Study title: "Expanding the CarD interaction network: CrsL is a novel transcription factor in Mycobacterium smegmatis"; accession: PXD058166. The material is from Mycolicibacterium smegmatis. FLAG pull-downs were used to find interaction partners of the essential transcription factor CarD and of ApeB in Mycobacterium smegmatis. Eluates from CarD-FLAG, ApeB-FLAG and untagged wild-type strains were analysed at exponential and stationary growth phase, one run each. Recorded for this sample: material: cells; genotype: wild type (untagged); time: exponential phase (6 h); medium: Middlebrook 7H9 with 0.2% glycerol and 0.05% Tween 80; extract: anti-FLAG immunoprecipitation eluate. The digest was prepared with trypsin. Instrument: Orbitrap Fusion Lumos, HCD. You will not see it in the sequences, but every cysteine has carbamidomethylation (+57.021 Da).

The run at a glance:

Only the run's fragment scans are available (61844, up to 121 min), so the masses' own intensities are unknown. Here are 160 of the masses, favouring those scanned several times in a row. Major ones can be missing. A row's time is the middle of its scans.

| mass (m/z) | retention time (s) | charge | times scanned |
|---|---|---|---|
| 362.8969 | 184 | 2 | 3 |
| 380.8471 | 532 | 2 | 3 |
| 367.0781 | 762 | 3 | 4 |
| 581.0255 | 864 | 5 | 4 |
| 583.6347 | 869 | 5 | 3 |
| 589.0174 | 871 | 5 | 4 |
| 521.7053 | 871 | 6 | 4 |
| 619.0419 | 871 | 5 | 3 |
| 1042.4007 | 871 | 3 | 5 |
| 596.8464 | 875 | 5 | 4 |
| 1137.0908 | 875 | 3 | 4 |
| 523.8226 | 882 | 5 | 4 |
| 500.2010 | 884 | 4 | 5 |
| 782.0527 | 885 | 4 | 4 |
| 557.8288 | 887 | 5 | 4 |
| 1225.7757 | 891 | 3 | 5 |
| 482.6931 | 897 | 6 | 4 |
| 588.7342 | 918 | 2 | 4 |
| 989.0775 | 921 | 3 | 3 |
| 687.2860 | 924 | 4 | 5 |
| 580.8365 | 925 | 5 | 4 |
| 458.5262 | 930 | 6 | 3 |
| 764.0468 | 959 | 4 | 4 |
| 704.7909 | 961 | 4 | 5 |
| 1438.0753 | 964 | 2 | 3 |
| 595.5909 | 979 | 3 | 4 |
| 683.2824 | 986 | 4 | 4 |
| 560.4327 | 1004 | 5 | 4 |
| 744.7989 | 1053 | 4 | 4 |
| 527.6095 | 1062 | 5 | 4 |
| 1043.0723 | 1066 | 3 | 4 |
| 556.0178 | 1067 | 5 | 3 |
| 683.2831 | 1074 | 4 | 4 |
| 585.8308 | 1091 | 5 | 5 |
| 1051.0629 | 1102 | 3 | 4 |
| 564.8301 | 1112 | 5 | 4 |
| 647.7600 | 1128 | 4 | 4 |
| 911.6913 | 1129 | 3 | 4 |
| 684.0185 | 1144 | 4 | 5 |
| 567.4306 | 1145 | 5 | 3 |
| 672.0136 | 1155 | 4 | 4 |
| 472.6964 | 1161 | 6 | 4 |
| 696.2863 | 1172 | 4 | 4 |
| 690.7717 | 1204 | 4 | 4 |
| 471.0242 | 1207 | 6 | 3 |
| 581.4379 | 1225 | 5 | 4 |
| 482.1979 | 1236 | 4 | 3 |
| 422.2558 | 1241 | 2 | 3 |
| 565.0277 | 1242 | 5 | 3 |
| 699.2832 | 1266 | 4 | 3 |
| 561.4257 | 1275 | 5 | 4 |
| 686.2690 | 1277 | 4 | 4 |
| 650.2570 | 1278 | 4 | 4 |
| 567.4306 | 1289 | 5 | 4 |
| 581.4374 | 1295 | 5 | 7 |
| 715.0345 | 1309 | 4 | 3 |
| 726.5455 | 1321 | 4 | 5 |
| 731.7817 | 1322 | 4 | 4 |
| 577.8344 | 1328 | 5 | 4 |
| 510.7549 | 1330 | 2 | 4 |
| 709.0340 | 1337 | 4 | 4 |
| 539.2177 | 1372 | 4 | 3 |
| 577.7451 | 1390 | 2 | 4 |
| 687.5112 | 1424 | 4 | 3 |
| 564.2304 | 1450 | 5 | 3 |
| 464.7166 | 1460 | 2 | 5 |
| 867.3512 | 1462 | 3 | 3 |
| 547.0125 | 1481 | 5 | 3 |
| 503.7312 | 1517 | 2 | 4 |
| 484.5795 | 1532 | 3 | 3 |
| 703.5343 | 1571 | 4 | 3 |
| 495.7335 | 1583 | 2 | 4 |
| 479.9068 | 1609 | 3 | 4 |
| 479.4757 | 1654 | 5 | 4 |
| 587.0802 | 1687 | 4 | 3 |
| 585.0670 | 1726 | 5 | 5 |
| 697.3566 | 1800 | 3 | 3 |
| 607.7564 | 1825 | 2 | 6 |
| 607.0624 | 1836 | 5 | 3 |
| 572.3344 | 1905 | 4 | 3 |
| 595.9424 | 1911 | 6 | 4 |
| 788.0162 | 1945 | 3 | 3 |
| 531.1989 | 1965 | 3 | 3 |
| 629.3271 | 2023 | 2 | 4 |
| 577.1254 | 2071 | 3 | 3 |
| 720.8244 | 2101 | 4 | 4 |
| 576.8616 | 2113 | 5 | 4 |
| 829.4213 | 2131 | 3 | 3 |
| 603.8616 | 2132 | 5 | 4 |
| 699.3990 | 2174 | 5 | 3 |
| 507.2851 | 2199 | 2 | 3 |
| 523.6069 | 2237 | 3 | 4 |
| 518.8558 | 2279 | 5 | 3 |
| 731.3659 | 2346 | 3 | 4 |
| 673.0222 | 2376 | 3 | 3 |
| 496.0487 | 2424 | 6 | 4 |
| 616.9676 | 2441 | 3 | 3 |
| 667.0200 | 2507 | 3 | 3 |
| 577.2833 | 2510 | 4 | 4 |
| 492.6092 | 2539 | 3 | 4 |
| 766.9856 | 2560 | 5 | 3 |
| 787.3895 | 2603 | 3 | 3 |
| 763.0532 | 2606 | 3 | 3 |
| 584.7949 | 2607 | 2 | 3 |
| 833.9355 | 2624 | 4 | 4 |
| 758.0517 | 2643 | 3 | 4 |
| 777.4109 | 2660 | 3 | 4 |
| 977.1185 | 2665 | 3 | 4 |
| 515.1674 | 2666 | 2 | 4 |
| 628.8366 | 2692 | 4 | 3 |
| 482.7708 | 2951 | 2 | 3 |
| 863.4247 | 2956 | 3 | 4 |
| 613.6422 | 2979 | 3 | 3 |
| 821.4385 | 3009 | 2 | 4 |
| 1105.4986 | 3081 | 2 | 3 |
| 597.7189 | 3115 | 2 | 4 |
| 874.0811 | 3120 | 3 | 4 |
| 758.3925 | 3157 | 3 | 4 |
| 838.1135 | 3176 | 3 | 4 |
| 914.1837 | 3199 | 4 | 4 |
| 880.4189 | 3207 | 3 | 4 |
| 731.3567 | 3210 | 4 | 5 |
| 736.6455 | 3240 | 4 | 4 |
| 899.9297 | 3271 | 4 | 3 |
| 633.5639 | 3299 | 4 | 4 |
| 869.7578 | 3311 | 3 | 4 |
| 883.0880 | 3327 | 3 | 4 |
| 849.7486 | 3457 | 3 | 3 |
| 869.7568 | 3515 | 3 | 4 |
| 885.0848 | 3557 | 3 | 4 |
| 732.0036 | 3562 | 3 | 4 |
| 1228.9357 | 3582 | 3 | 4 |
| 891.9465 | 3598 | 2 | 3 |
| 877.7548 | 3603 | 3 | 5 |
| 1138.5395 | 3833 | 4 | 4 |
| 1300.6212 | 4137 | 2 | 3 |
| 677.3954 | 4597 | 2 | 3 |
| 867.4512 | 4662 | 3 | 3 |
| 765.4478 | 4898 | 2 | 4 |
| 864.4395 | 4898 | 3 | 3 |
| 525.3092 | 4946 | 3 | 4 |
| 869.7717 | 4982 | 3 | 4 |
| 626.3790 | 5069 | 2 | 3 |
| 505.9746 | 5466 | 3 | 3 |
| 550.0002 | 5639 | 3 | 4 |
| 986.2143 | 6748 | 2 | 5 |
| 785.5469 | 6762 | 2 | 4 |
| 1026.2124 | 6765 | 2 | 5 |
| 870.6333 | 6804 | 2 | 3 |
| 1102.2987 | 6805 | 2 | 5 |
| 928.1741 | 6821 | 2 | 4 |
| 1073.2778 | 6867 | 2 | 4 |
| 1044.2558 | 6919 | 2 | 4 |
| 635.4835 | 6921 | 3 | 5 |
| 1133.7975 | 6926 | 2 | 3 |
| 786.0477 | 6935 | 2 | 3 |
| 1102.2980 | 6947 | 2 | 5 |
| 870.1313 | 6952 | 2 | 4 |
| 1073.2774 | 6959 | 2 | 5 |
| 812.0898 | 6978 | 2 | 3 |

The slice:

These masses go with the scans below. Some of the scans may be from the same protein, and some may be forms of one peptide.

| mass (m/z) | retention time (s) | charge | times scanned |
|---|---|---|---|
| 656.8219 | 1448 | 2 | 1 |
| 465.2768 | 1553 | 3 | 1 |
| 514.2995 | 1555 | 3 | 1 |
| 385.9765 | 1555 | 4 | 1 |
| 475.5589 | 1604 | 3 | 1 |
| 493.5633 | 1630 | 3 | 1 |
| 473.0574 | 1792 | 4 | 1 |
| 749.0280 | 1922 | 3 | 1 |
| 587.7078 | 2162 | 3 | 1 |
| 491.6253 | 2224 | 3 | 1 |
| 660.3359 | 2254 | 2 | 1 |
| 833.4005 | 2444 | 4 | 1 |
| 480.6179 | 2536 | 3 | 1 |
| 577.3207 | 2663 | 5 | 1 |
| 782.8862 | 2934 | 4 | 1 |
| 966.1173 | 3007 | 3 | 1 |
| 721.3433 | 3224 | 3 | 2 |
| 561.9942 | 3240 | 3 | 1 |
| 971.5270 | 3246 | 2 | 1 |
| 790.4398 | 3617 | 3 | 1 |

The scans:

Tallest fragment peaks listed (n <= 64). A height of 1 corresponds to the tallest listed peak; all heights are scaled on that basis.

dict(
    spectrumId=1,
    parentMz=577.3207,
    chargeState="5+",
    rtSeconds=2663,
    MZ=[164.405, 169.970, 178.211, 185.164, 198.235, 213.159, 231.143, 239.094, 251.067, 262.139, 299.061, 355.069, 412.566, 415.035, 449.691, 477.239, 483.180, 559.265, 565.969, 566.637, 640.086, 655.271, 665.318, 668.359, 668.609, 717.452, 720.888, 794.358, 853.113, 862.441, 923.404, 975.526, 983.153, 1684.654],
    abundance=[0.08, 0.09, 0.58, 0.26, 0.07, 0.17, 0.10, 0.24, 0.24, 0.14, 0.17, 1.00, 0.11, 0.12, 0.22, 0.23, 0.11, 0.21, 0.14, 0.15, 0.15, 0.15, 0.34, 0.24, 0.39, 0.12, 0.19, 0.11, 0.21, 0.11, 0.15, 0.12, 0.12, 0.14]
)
Candidates:
1) VILPRPGEPLDVRKLYIEESTTNSR (0.90)
Assignments:
185.164	a2+
213.159	b2+
477.239	y4+
565.969	y14+++
665.318	y6+
794.358	y7+
853.113	y22+++
923.404	y8+

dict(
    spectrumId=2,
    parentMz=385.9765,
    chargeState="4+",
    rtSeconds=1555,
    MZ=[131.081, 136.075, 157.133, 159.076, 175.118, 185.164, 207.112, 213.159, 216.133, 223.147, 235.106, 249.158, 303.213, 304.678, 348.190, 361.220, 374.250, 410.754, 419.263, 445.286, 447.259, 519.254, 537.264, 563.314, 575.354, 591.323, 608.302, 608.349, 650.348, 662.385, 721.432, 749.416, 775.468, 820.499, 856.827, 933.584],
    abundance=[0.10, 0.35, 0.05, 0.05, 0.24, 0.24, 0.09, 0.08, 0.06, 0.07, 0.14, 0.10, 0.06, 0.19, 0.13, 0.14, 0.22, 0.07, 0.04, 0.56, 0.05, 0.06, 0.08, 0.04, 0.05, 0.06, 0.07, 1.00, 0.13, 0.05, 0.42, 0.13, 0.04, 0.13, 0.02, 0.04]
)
Candidates:
1) ASSKYALVIYAAKR (0.99)
Assignments:
131.081	a2+
136.075	imm. Y
159.076	b2+
175.118	y1+
185.164	internal-LV-CO
207.112	internal-YA-CO
213.159	internal-LV
216.133	internal-SK
223.147	y4++
235.106	internal-YA
303.213	y2+
304.678	y5++
348.190	internal-YAL
361.220	y6++
374.250	y3+
410.754	y7++
445.286	y4+
447.259	internal-YALV
519.254	b5-H2O+
537.264	b5+
591.323	y5-NH3+
608.302	b6+
608.349	y5+
721.432	y6+
820.499	y7+
933.584	y8+

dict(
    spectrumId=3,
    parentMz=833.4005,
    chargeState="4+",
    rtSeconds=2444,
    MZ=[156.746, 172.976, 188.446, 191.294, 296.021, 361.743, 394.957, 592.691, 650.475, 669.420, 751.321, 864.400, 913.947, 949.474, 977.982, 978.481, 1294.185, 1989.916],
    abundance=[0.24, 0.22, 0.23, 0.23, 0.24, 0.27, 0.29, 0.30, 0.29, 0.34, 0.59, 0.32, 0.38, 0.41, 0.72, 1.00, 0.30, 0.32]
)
Candidates:
1) NRAEPTDVVPERFSLDAGPEQSAIDSESSAR (0.60)
Assignments:
751.321	y7+
864.400	y8+
913.947	b16++
949.474	b17++
977.982	b18++
978.481	b18++ isotope

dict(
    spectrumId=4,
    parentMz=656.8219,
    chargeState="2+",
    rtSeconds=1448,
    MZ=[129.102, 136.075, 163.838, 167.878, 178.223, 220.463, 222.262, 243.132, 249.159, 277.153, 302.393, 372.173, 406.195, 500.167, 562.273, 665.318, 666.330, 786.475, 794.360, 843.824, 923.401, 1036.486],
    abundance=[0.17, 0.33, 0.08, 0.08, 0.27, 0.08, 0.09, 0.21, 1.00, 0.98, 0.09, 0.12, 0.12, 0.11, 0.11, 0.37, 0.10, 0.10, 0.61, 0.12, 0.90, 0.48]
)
Compared with scan 1, this peptide measures about 1569.94 Da lighter. Recurring here: that scan's y6+, y7+ and y8+.
Candidates:
1) LYIEESTTNSR (0.90)
Assignments:
136.075	imm. Y
243.132	internal-IE
249.159	a2+
277.153	b2+
372.173	internal-IEE
406.195	internal-YIE
665.318	y6+
794.360	y7+
923.401	y8+
1036.486	y9+

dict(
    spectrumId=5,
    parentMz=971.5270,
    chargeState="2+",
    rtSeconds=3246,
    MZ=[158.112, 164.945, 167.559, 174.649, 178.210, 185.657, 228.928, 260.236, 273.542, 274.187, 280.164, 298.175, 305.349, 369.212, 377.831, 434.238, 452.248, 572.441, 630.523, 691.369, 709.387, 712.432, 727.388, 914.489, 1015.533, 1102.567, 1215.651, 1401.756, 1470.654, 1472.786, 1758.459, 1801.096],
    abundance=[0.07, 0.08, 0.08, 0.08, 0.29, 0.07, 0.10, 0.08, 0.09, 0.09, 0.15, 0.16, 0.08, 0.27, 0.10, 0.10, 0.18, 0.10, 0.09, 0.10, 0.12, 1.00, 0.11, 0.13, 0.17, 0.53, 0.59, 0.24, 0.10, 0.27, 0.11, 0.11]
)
Candidates:
1) TAPTVASVLSTSDPEVIVR (0.90)
Assignments:
274.187	y2+
280.164	internal-PTV-H2O
298.175	internal-PTV
369.212	internal-APTV
452.248	b5-H2O+
709.387	b8-H2O+
712.432	y6+
727.388	b8+
914.489	y8+
1015.533	y9+
1102.567	y10+
1215.651	y11+
1401.756	y13+
1472.786	y14+

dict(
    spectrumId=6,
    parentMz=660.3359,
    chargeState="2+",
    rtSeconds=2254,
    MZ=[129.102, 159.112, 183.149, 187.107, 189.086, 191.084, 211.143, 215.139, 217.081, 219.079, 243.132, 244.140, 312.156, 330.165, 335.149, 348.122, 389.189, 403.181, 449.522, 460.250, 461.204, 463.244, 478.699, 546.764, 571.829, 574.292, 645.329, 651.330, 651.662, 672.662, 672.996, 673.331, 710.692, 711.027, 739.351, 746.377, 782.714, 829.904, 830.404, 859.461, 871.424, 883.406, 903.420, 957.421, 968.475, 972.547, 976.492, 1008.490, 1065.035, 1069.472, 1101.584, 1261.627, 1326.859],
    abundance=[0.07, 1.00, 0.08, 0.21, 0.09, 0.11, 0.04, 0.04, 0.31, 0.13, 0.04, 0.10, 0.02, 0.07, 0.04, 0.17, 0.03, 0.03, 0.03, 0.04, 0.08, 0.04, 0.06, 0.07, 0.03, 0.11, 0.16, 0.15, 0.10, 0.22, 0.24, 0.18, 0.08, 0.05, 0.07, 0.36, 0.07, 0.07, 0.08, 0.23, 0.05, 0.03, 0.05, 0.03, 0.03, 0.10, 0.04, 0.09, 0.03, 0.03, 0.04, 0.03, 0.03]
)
Candidates:
1) SMELLTANGEVR (0.99)
Assignments:
191.084	a2+
219.079	b2+
348.122	b3+
460.250	y4+
461.204	b4+
574.292	b5+
645.329	y6+
651.330	parent-H2O++
746.377	b7+
859.461	y8+
972.547	y9+
1101.584	y10+

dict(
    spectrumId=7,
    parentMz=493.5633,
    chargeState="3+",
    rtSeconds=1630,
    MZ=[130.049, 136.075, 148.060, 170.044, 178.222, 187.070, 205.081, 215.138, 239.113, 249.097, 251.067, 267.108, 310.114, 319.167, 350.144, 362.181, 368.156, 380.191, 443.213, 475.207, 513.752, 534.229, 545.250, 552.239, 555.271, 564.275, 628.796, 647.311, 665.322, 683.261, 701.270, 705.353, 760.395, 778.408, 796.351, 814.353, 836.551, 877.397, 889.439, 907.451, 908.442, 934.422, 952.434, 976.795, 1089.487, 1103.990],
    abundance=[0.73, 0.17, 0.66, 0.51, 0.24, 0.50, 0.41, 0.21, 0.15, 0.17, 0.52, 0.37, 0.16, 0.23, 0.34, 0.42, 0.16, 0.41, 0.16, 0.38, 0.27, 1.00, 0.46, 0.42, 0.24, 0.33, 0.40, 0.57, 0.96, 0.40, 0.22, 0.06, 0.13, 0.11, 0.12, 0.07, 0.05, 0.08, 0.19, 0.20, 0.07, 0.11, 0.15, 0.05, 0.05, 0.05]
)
Candidates:
1) EIHGDLLEHTEGE (0.90)
2) EHIGDLLEHTEGE (0.10)
The order of two neighbouring residues is in doubt.
Assignments, assuming the first:
130.049	y1-H2O+
148.060	y1+
187.070	y2-H2O+
205.081	y2+
215.138	a2+
239.113	internal-HT
249.097	internal-EH-H2O
267.108	internal-EH
310.114	internal-HGD
350.144	internal-EHT-H2O
362.181	b3-H2O+
368.156	internal-EHT
380.191	b3+
513.752	b9-H2O++
534.229	b5-H2O+
552.239	b5+
564.275	b10-H2O++
628.796	b11-H2O++
647.311	b6-H2O+
665.322	b6+
683.261	y6-H2O+
701.270	y6+
760.395	b7-H2O+
778.408	b7+
796.351	y7-H2O+
814.353	y7+
889.439	b8-H2O+
907.451	b8+

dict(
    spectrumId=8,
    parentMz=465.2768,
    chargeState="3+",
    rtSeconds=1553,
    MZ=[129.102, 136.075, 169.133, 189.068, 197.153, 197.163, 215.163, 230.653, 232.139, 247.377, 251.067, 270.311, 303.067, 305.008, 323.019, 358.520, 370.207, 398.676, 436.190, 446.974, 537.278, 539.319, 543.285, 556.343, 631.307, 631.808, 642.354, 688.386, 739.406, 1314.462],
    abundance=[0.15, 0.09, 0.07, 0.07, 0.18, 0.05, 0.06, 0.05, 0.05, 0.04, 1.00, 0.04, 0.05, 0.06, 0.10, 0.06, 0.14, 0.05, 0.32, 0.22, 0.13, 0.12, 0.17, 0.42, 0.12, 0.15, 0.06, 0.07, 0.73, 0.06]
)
Candidates:
1) KTVNIVPVARPEA (0.90)
Assignments:
370.207	y7++
539.319	b5-NH3+
543.285	y5+
556.343	b5+
642.354	y6+
739.406	y7+

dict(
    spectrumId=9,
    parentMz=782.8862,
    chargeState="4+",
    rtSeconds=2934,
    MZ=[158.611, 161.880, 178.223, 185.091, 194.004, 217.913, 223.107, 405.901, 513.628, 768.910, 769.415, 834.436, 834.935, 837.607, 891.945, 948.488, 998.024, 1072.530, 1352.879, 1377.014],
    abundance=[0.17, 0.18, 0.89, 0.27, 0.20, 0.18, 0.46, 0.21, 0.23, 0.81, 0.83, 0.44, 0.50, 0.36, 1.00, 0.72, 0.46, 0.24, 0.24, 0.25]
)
Candidates:
1) SYGDNAQNGGGLVIDMPALNRIHSIDSGTR (0.60)
Assignments:
223.107	a2+
768.910	y14++
769.415	y14++ isotope
834.436	y15++
834.935	y15++ isotope
891.945	y16++
948.488	y17++
998.024	y18++

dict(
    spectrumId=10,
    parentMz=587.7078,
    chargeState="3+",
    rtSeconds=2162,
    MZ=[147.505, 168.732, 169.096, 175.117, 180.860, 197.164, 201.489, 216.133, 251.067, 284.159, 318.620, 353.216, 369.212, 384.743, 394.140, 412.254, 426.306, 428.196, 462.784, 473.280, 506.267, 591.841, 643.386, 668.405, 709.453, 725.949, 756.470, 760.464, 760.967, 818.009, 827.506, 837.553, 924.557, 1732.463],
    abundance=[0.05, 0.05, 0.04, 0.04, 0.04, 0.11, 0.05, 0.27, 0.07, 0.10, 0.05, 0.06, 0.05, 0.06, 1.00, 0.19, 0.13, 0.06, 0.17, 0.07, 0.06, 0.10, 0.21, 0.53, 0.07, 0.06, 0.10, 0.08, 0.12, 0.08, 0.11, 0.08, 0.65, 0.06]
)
Candidates:
1) KIAIPVSKPAIAVNLAR (0.99)
Assignments:
169.096	internal-PA
175.117	y1+
216.133	internal-SK
284.159	internal-PVS
353.216	internal-PAIA
412.254	internal-PVSK
426.306	b4+
462.784	y9++
473.280	y4+
643.386	y6+
668.405	y13++
709.453	b7+
756.470	y7+
760.464	y15++
760.967	y15++ isotope
827.506	y8+
837.553	b8+
924.557	y9+

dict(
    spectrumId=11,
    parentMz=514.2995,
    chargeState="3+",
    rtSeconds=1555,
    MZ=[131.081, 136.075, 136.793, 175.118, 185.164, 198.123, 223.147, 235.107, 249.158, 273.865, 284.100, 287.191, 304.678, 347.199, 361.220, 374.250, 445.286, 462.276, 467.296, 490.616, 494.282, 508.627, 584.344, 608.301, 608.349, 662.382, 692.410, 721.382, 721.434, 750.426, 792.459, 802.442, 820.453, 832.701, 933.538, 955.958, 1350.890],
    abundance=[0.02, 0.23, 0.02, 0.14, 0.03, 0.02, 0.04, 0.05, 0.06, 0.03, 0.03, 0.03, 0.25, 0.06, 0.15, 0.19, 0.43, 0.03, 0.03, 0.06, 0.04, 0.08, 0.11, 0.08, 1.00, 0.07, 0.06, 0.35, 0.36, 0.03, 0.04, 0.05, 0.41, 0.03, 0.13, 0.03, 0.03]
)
The same neutral mass as scan 2, at another charge and at about the same time. The peaks in common include scan 2's y1+, y3+, y4+, y4++, y5+, y5++, y6+ and y6++.
Candidates:
1) ASSKYALVIYAAKR (0.99)
Assignments:
131.081	a2+
136.075	imm. Y
175.118	y1+
223.147	y4++
235.107	internal-YA
304.678	y5++
361.220	y6++
374.250	y3+
445.286	y4+
467.296	y8++
490.616	y13+++
508.627	parent-NH3+++
584.344	y10++
608.301	b6+
608.349	y5+
721.382	b7+
721.434	y6+
792.459	a8+
802.442	b8-H2O+
820.453	b8+
933.538	b9+

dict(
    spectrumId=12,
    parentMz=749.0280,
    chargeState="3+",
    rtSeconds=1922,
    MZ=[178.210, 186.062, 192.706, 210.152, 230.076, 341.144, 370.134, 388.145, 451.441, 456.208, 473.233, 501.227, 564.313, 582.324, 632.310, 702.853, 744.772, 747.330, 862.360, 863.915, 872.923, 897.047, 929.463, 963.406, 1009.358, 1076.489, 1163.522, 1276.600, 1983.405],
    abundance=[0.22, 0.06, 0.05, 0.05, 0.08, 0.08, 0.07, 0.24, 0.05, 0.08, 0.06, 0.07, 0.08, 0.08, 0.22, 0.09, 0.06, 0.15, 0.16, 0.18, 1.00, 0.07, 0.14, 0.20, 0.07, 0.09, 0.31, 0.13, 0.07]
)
Candidates:
1) SANDLPDGAKISITDDGSNQAR (0.90)
Assignments:
230.076	internal-ND
341.144	internal-PDGA
370.134	b4-H2O+
388.145	b4+
473.233	a5+
501.227	b5+
582.324	internal-PDGAKI
632.310	y6+
702.853	y13++
747.330	y7+
862.360	y8+
863.915	y17-H2O++
872.923	y17++
929.463	y18++
963.406	y9+
1076.489	y10+
1163.522	y11+
1276.600	y12+

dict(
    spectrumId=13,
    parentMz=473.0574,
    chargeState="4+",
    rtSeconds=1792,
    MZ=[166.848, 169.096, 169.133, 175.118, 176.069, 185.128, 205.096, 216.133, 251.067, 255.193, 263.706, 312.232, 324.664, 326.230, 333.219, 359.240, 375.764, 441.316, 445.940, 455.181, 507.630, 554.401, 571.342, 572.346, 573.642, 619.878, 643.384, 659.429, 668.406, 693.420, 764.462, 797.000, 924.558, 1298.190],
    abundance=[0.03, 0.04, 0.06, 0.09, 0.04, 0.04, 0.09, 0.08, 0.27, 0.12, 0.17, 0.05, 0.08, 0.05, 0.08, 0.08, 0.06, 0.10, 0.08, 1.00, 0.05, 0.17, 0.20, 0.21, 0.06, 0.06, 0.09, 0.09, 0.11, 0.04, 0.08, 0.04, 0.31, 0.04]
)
Compared with scan 10, this peptide measures about 128.10 Da heavier. Shared peaks include scan 10's y1+, y6+, y9+ and y13++. Shifted by that mass: that scan's b4+ to 554.401 (b5+ here).
Candidates:
1) KKIAIPVSKPAIAVNLAR (0.99)
Assignments:
175.118	y1+
326.230	b6++
359.240	y3+
375.764	b7++
441.316	b4+
445.940	y13+++
554.401	b5+
572.346	y5+
619.878	y12++
643.384	y6+
659.429	b13++
668.406	y13++
924.558	y9+

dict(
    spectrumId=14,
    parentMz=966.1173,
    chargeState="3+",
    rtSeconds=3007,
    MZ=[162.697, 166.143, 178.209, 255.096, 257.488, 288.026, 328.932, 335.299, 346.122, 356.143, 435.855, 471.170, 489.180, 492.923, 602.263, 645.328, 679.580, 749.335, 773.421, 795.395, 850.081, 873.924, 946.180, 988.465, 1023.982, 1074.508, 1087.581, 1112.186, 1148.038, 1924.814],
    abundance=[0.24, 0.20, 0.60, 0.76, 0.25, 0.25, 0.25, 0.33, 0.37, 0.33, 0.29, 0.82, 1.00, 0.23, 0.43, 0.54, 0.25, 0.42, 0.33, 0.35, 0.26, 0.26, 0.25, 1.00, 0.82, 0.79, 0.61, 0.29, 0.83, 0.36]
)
Candidates:
1) [+42.0106]-TETDLFTADNASDTGDLSGAVKSNTAPR (0.90)
Assignments:
255.096	b2-H2O+
346.122	internal-ETD
356.143	b3-H2O+
471.170	b4-H2O+
489.180	b4+
602.263	b5+
645.328	y6+
749.335	b6+
773.421	y7+
873.924	y18++
988.465	y20++
1023.982	y21++
1074.508	y22++
1087.581	y11+
1148.038	y23++

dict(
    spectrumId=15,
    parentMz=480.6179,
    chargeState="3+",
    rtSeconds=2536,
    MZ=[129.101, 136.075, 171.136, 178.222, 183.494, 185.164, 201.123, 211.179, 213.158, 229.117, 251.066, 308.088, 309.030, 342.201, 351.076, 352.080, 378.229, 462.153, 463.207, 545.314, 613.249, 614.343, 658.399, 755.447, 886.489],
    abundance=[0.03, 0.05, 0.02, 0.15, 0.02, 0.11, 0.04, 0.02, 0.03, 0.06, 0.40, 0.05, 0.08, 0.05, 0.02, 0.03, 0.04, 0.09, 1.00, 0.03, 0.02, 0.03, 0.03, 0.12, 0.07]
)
Candidates:
1) VIDLIMPIGKGQR (0.90)
Assignments:
185.164	a2+
213.158	b2+
378.229	y7++
545.314	y5+
614.343	y11++
658.399	y6+
755.447	y7+
886.489	y8+

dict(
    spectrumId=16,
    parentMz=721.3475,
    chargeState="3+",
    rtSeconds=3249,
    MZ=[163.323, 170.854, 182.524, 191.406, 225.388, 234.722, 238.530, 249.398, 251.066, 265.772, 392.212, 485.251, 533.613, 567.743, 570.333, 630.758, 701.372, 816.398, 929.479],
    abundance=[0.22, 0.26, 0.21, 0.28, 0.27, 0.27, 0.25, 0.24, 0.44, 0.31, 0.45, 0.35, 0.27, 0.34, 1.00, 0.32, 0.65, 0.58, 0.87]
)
Candidates:
1) SYGDNAQNGGGLVIDMPALNR (0.60)
Assignments:
570.333	y5+
701.372	y6+
816.398	y7+
929.479	y8+

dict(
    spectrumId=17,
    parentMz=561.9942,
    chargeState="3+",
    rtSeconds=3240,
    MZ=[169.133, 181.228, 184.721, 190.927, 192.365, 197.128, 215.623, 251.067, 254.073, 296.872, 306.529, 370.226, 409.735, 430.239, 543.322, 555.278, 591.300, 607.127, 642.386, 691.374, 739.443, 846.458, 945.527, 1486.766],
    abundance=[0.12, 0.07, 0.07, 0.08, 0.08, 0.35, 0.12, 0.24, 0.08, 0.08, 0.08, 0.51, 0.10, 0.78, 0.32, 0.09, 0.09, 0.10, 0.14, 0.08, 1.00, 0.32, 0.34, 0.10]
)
Candidates:
1) AALPHGLWVPVLPGTR (0.90)
Assignments:
169.133	internal-VP-CO
197.128	internal-VP
215.623	y4++
370.226	y7++
430.239	y4+
543.322	y5+
591.300	internal-PHGLW
642.386	y6+
739.443	y7+
846.458	b8+
945.527	b9+

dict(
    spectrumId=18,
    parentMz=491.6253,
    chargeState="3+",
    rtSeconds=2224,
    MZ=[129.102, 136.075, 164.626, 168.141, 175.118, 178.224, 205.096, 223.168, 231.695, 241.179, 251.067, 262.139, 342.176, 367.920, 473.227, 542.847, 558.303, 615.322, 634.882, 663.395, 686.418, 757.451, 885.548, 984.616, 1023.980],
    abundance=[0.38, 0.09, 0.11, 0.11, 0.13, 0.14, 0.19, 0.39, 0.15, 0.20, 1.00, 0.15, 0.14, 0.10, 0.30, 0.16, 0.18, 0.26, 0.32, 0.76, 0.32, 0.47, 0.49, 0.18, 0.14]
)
Candidates:
1) FGGQVVKAGEILVR (0.99)
Assignments:
175.118	y1+
205.096	b2+
342.176	internal-GGQV
634.882	y12++
663.395	y13++
686.418	y6+
757.451	y7+
885.548	y8+
984.616	y9+

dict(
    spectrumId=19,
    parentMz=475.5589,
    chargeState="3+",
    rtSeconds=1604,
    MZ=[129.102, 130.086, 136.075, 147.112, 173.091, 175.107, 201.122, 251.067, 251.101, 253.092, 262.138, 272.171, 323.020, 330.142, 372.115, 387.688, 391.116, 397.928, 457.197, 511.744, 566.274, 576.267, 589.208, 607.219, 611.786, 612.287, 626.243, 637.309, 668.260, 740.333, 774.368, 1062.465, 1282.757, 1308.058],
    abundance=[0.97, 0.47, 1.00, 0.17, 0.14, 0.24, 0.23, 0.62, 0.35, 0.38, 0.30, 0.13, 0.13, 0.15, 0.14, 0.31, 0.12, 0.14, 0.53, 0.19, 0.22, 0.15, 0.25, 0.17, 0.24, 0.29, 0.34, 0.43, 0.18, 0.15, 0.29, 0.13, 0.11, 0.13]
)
Candidates:
1) TTAETFHAMYPR (0.99)
Assignments:
136.075	imm. Y
175.107	a2+
272.171	y2+
387.688	y6++
511.744	y8++
566.274	y4+
576.267	y9++
611.786	y10++
612.287	y10++ isotope
637.309	y5+
774.368	y6+

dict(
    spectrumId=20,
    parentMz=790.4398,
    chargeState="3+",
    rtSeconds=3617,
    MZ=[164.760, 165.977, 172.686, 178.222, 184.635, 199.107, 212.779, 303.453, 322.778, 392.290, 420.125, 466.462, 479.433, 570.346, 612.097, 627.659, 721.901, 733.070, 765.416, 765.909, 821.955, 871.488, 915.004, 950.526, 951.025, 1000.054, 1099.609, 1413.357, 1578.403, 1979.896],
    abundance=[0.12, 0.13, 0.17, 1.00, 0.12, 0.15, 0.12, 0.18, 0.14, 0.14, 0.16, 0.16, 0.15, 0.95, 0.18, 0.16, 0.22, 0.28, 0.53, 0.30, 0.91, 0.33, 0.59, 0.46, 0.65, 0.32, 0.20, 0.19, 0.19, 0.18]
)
Candidates:
1) TAPTVASVLSTSDPEVIVRAVTR (0.90)
Assignments:
199.107	internal-PT
570.346	y10++
721.901	y13++
733.070	y21+++
765.416	y14++
821.955	y15++
871.488	y16++
915.004	y17++
950.526	y18++
951.025	y18++ isotope
1000.054	y19++

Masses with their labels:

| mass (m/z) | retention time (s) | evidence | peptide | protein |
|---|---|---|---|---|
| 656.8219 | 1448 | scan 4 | LYIEESTTNSR | glfT2 |
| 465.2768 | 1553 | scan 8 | KTVNIVPVARPEA | rpmA |
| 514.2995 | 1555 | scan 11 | ASSKYALVIYAAKR | rpoZ |
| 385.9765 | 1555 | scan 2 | ASSKYALVIYAAKR | rpoZ |
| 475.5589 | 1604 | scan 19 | TTAETFHAMYPR | dprE1 |
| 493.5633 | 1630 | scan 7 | EIHGDLLEHTEGE | rpoZ |
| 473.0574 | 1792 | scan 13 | KKIAIPVSKPAIAVNLAR | glfT2 |
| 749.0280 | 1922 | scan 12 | SANDLPDGAKISITDDGSNQAR | Lipoprotein (A0QWT6) |
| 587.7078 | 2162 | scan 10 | KIAIPVSKPAIAVNLAR | glfT2 |
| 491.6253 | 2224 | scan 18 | FGGQVVKAGEILVR | rpmA |
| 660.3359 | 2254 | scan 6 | SMELLTANGEVR | dprE1 |
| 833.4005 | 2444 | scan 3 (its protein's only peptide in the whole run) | NRAEPTDVVPERFSLDAGPEQSAIDSESSAR (uncertain) | RNA polymerase sigma-70 factor (A0QSU0), if the peptide is right (rests on one peptide) |
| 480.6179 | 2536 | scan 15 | VIDLIMPIGKGQR | rho |
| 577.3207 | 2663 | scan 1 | VILPRPGEPLDVRKLYIEESTTNSR | glfT2 |
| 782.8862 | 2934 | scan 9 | SYGDNAQNGGGLVIDMPALNRIHSIDSGTR (uncertain) | dprE1, if the peptide is right |
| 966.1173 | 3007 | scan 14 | [+42.0106]-TETDLFTADNASDTGDLSGAVKSNTAPR | rho |
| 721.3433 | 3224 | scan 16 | SYGDNAQNGGGLVIDMPALNR (uncertain) | dprE1, if the peptide is right |
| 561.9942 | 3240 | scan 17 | AALPHGLWVPVLPGTR | dprE1 |
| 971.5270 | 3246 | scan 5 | TAPTVASVLSTSDPEVIVR | dprE1 |
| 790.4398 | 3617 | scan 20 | TAPTVASVLSTSDPEVIVRAVTR | dprE1 |

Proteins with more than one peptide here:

- Scans 1, 4, 10 and 13: 4 peptides of Galactofuranosyltransferase GlfT2 (glfT2, A0R628). These scans cover residues 23-47 and 520-537 of its 646 residues.
- Scans 2, 7 and 11: 2 peptides of DNA-directed RNA polymerase subunit omega (rpoZ, A0QWT1). These scans cover residues 44-57 and 95-107 of its 107 residues.
- Scans 5, 6, 17, 19 and 20: 5 peptides of Decaprenylphosphoryl-beta-D-ribose oxidase (dprE1, A0R607). These scans cover residues 19-41, 103-118, 147-158 and 421-432 of its 460 residues. Scans 9 and 16 may belong here too.
- Scans 8 and 18: 2 peptides of Large ribosomal subunit protein bL27 (rpmA, A0R150). These scans cover residues 26-39 and 76-88 of its 88 residues.
- Scans 14 and 15: 2 peptides of Transcription termination factor Rho (rho, I7G6F1). These scans cover residues 23-50 and 419-431 of its 685 residues.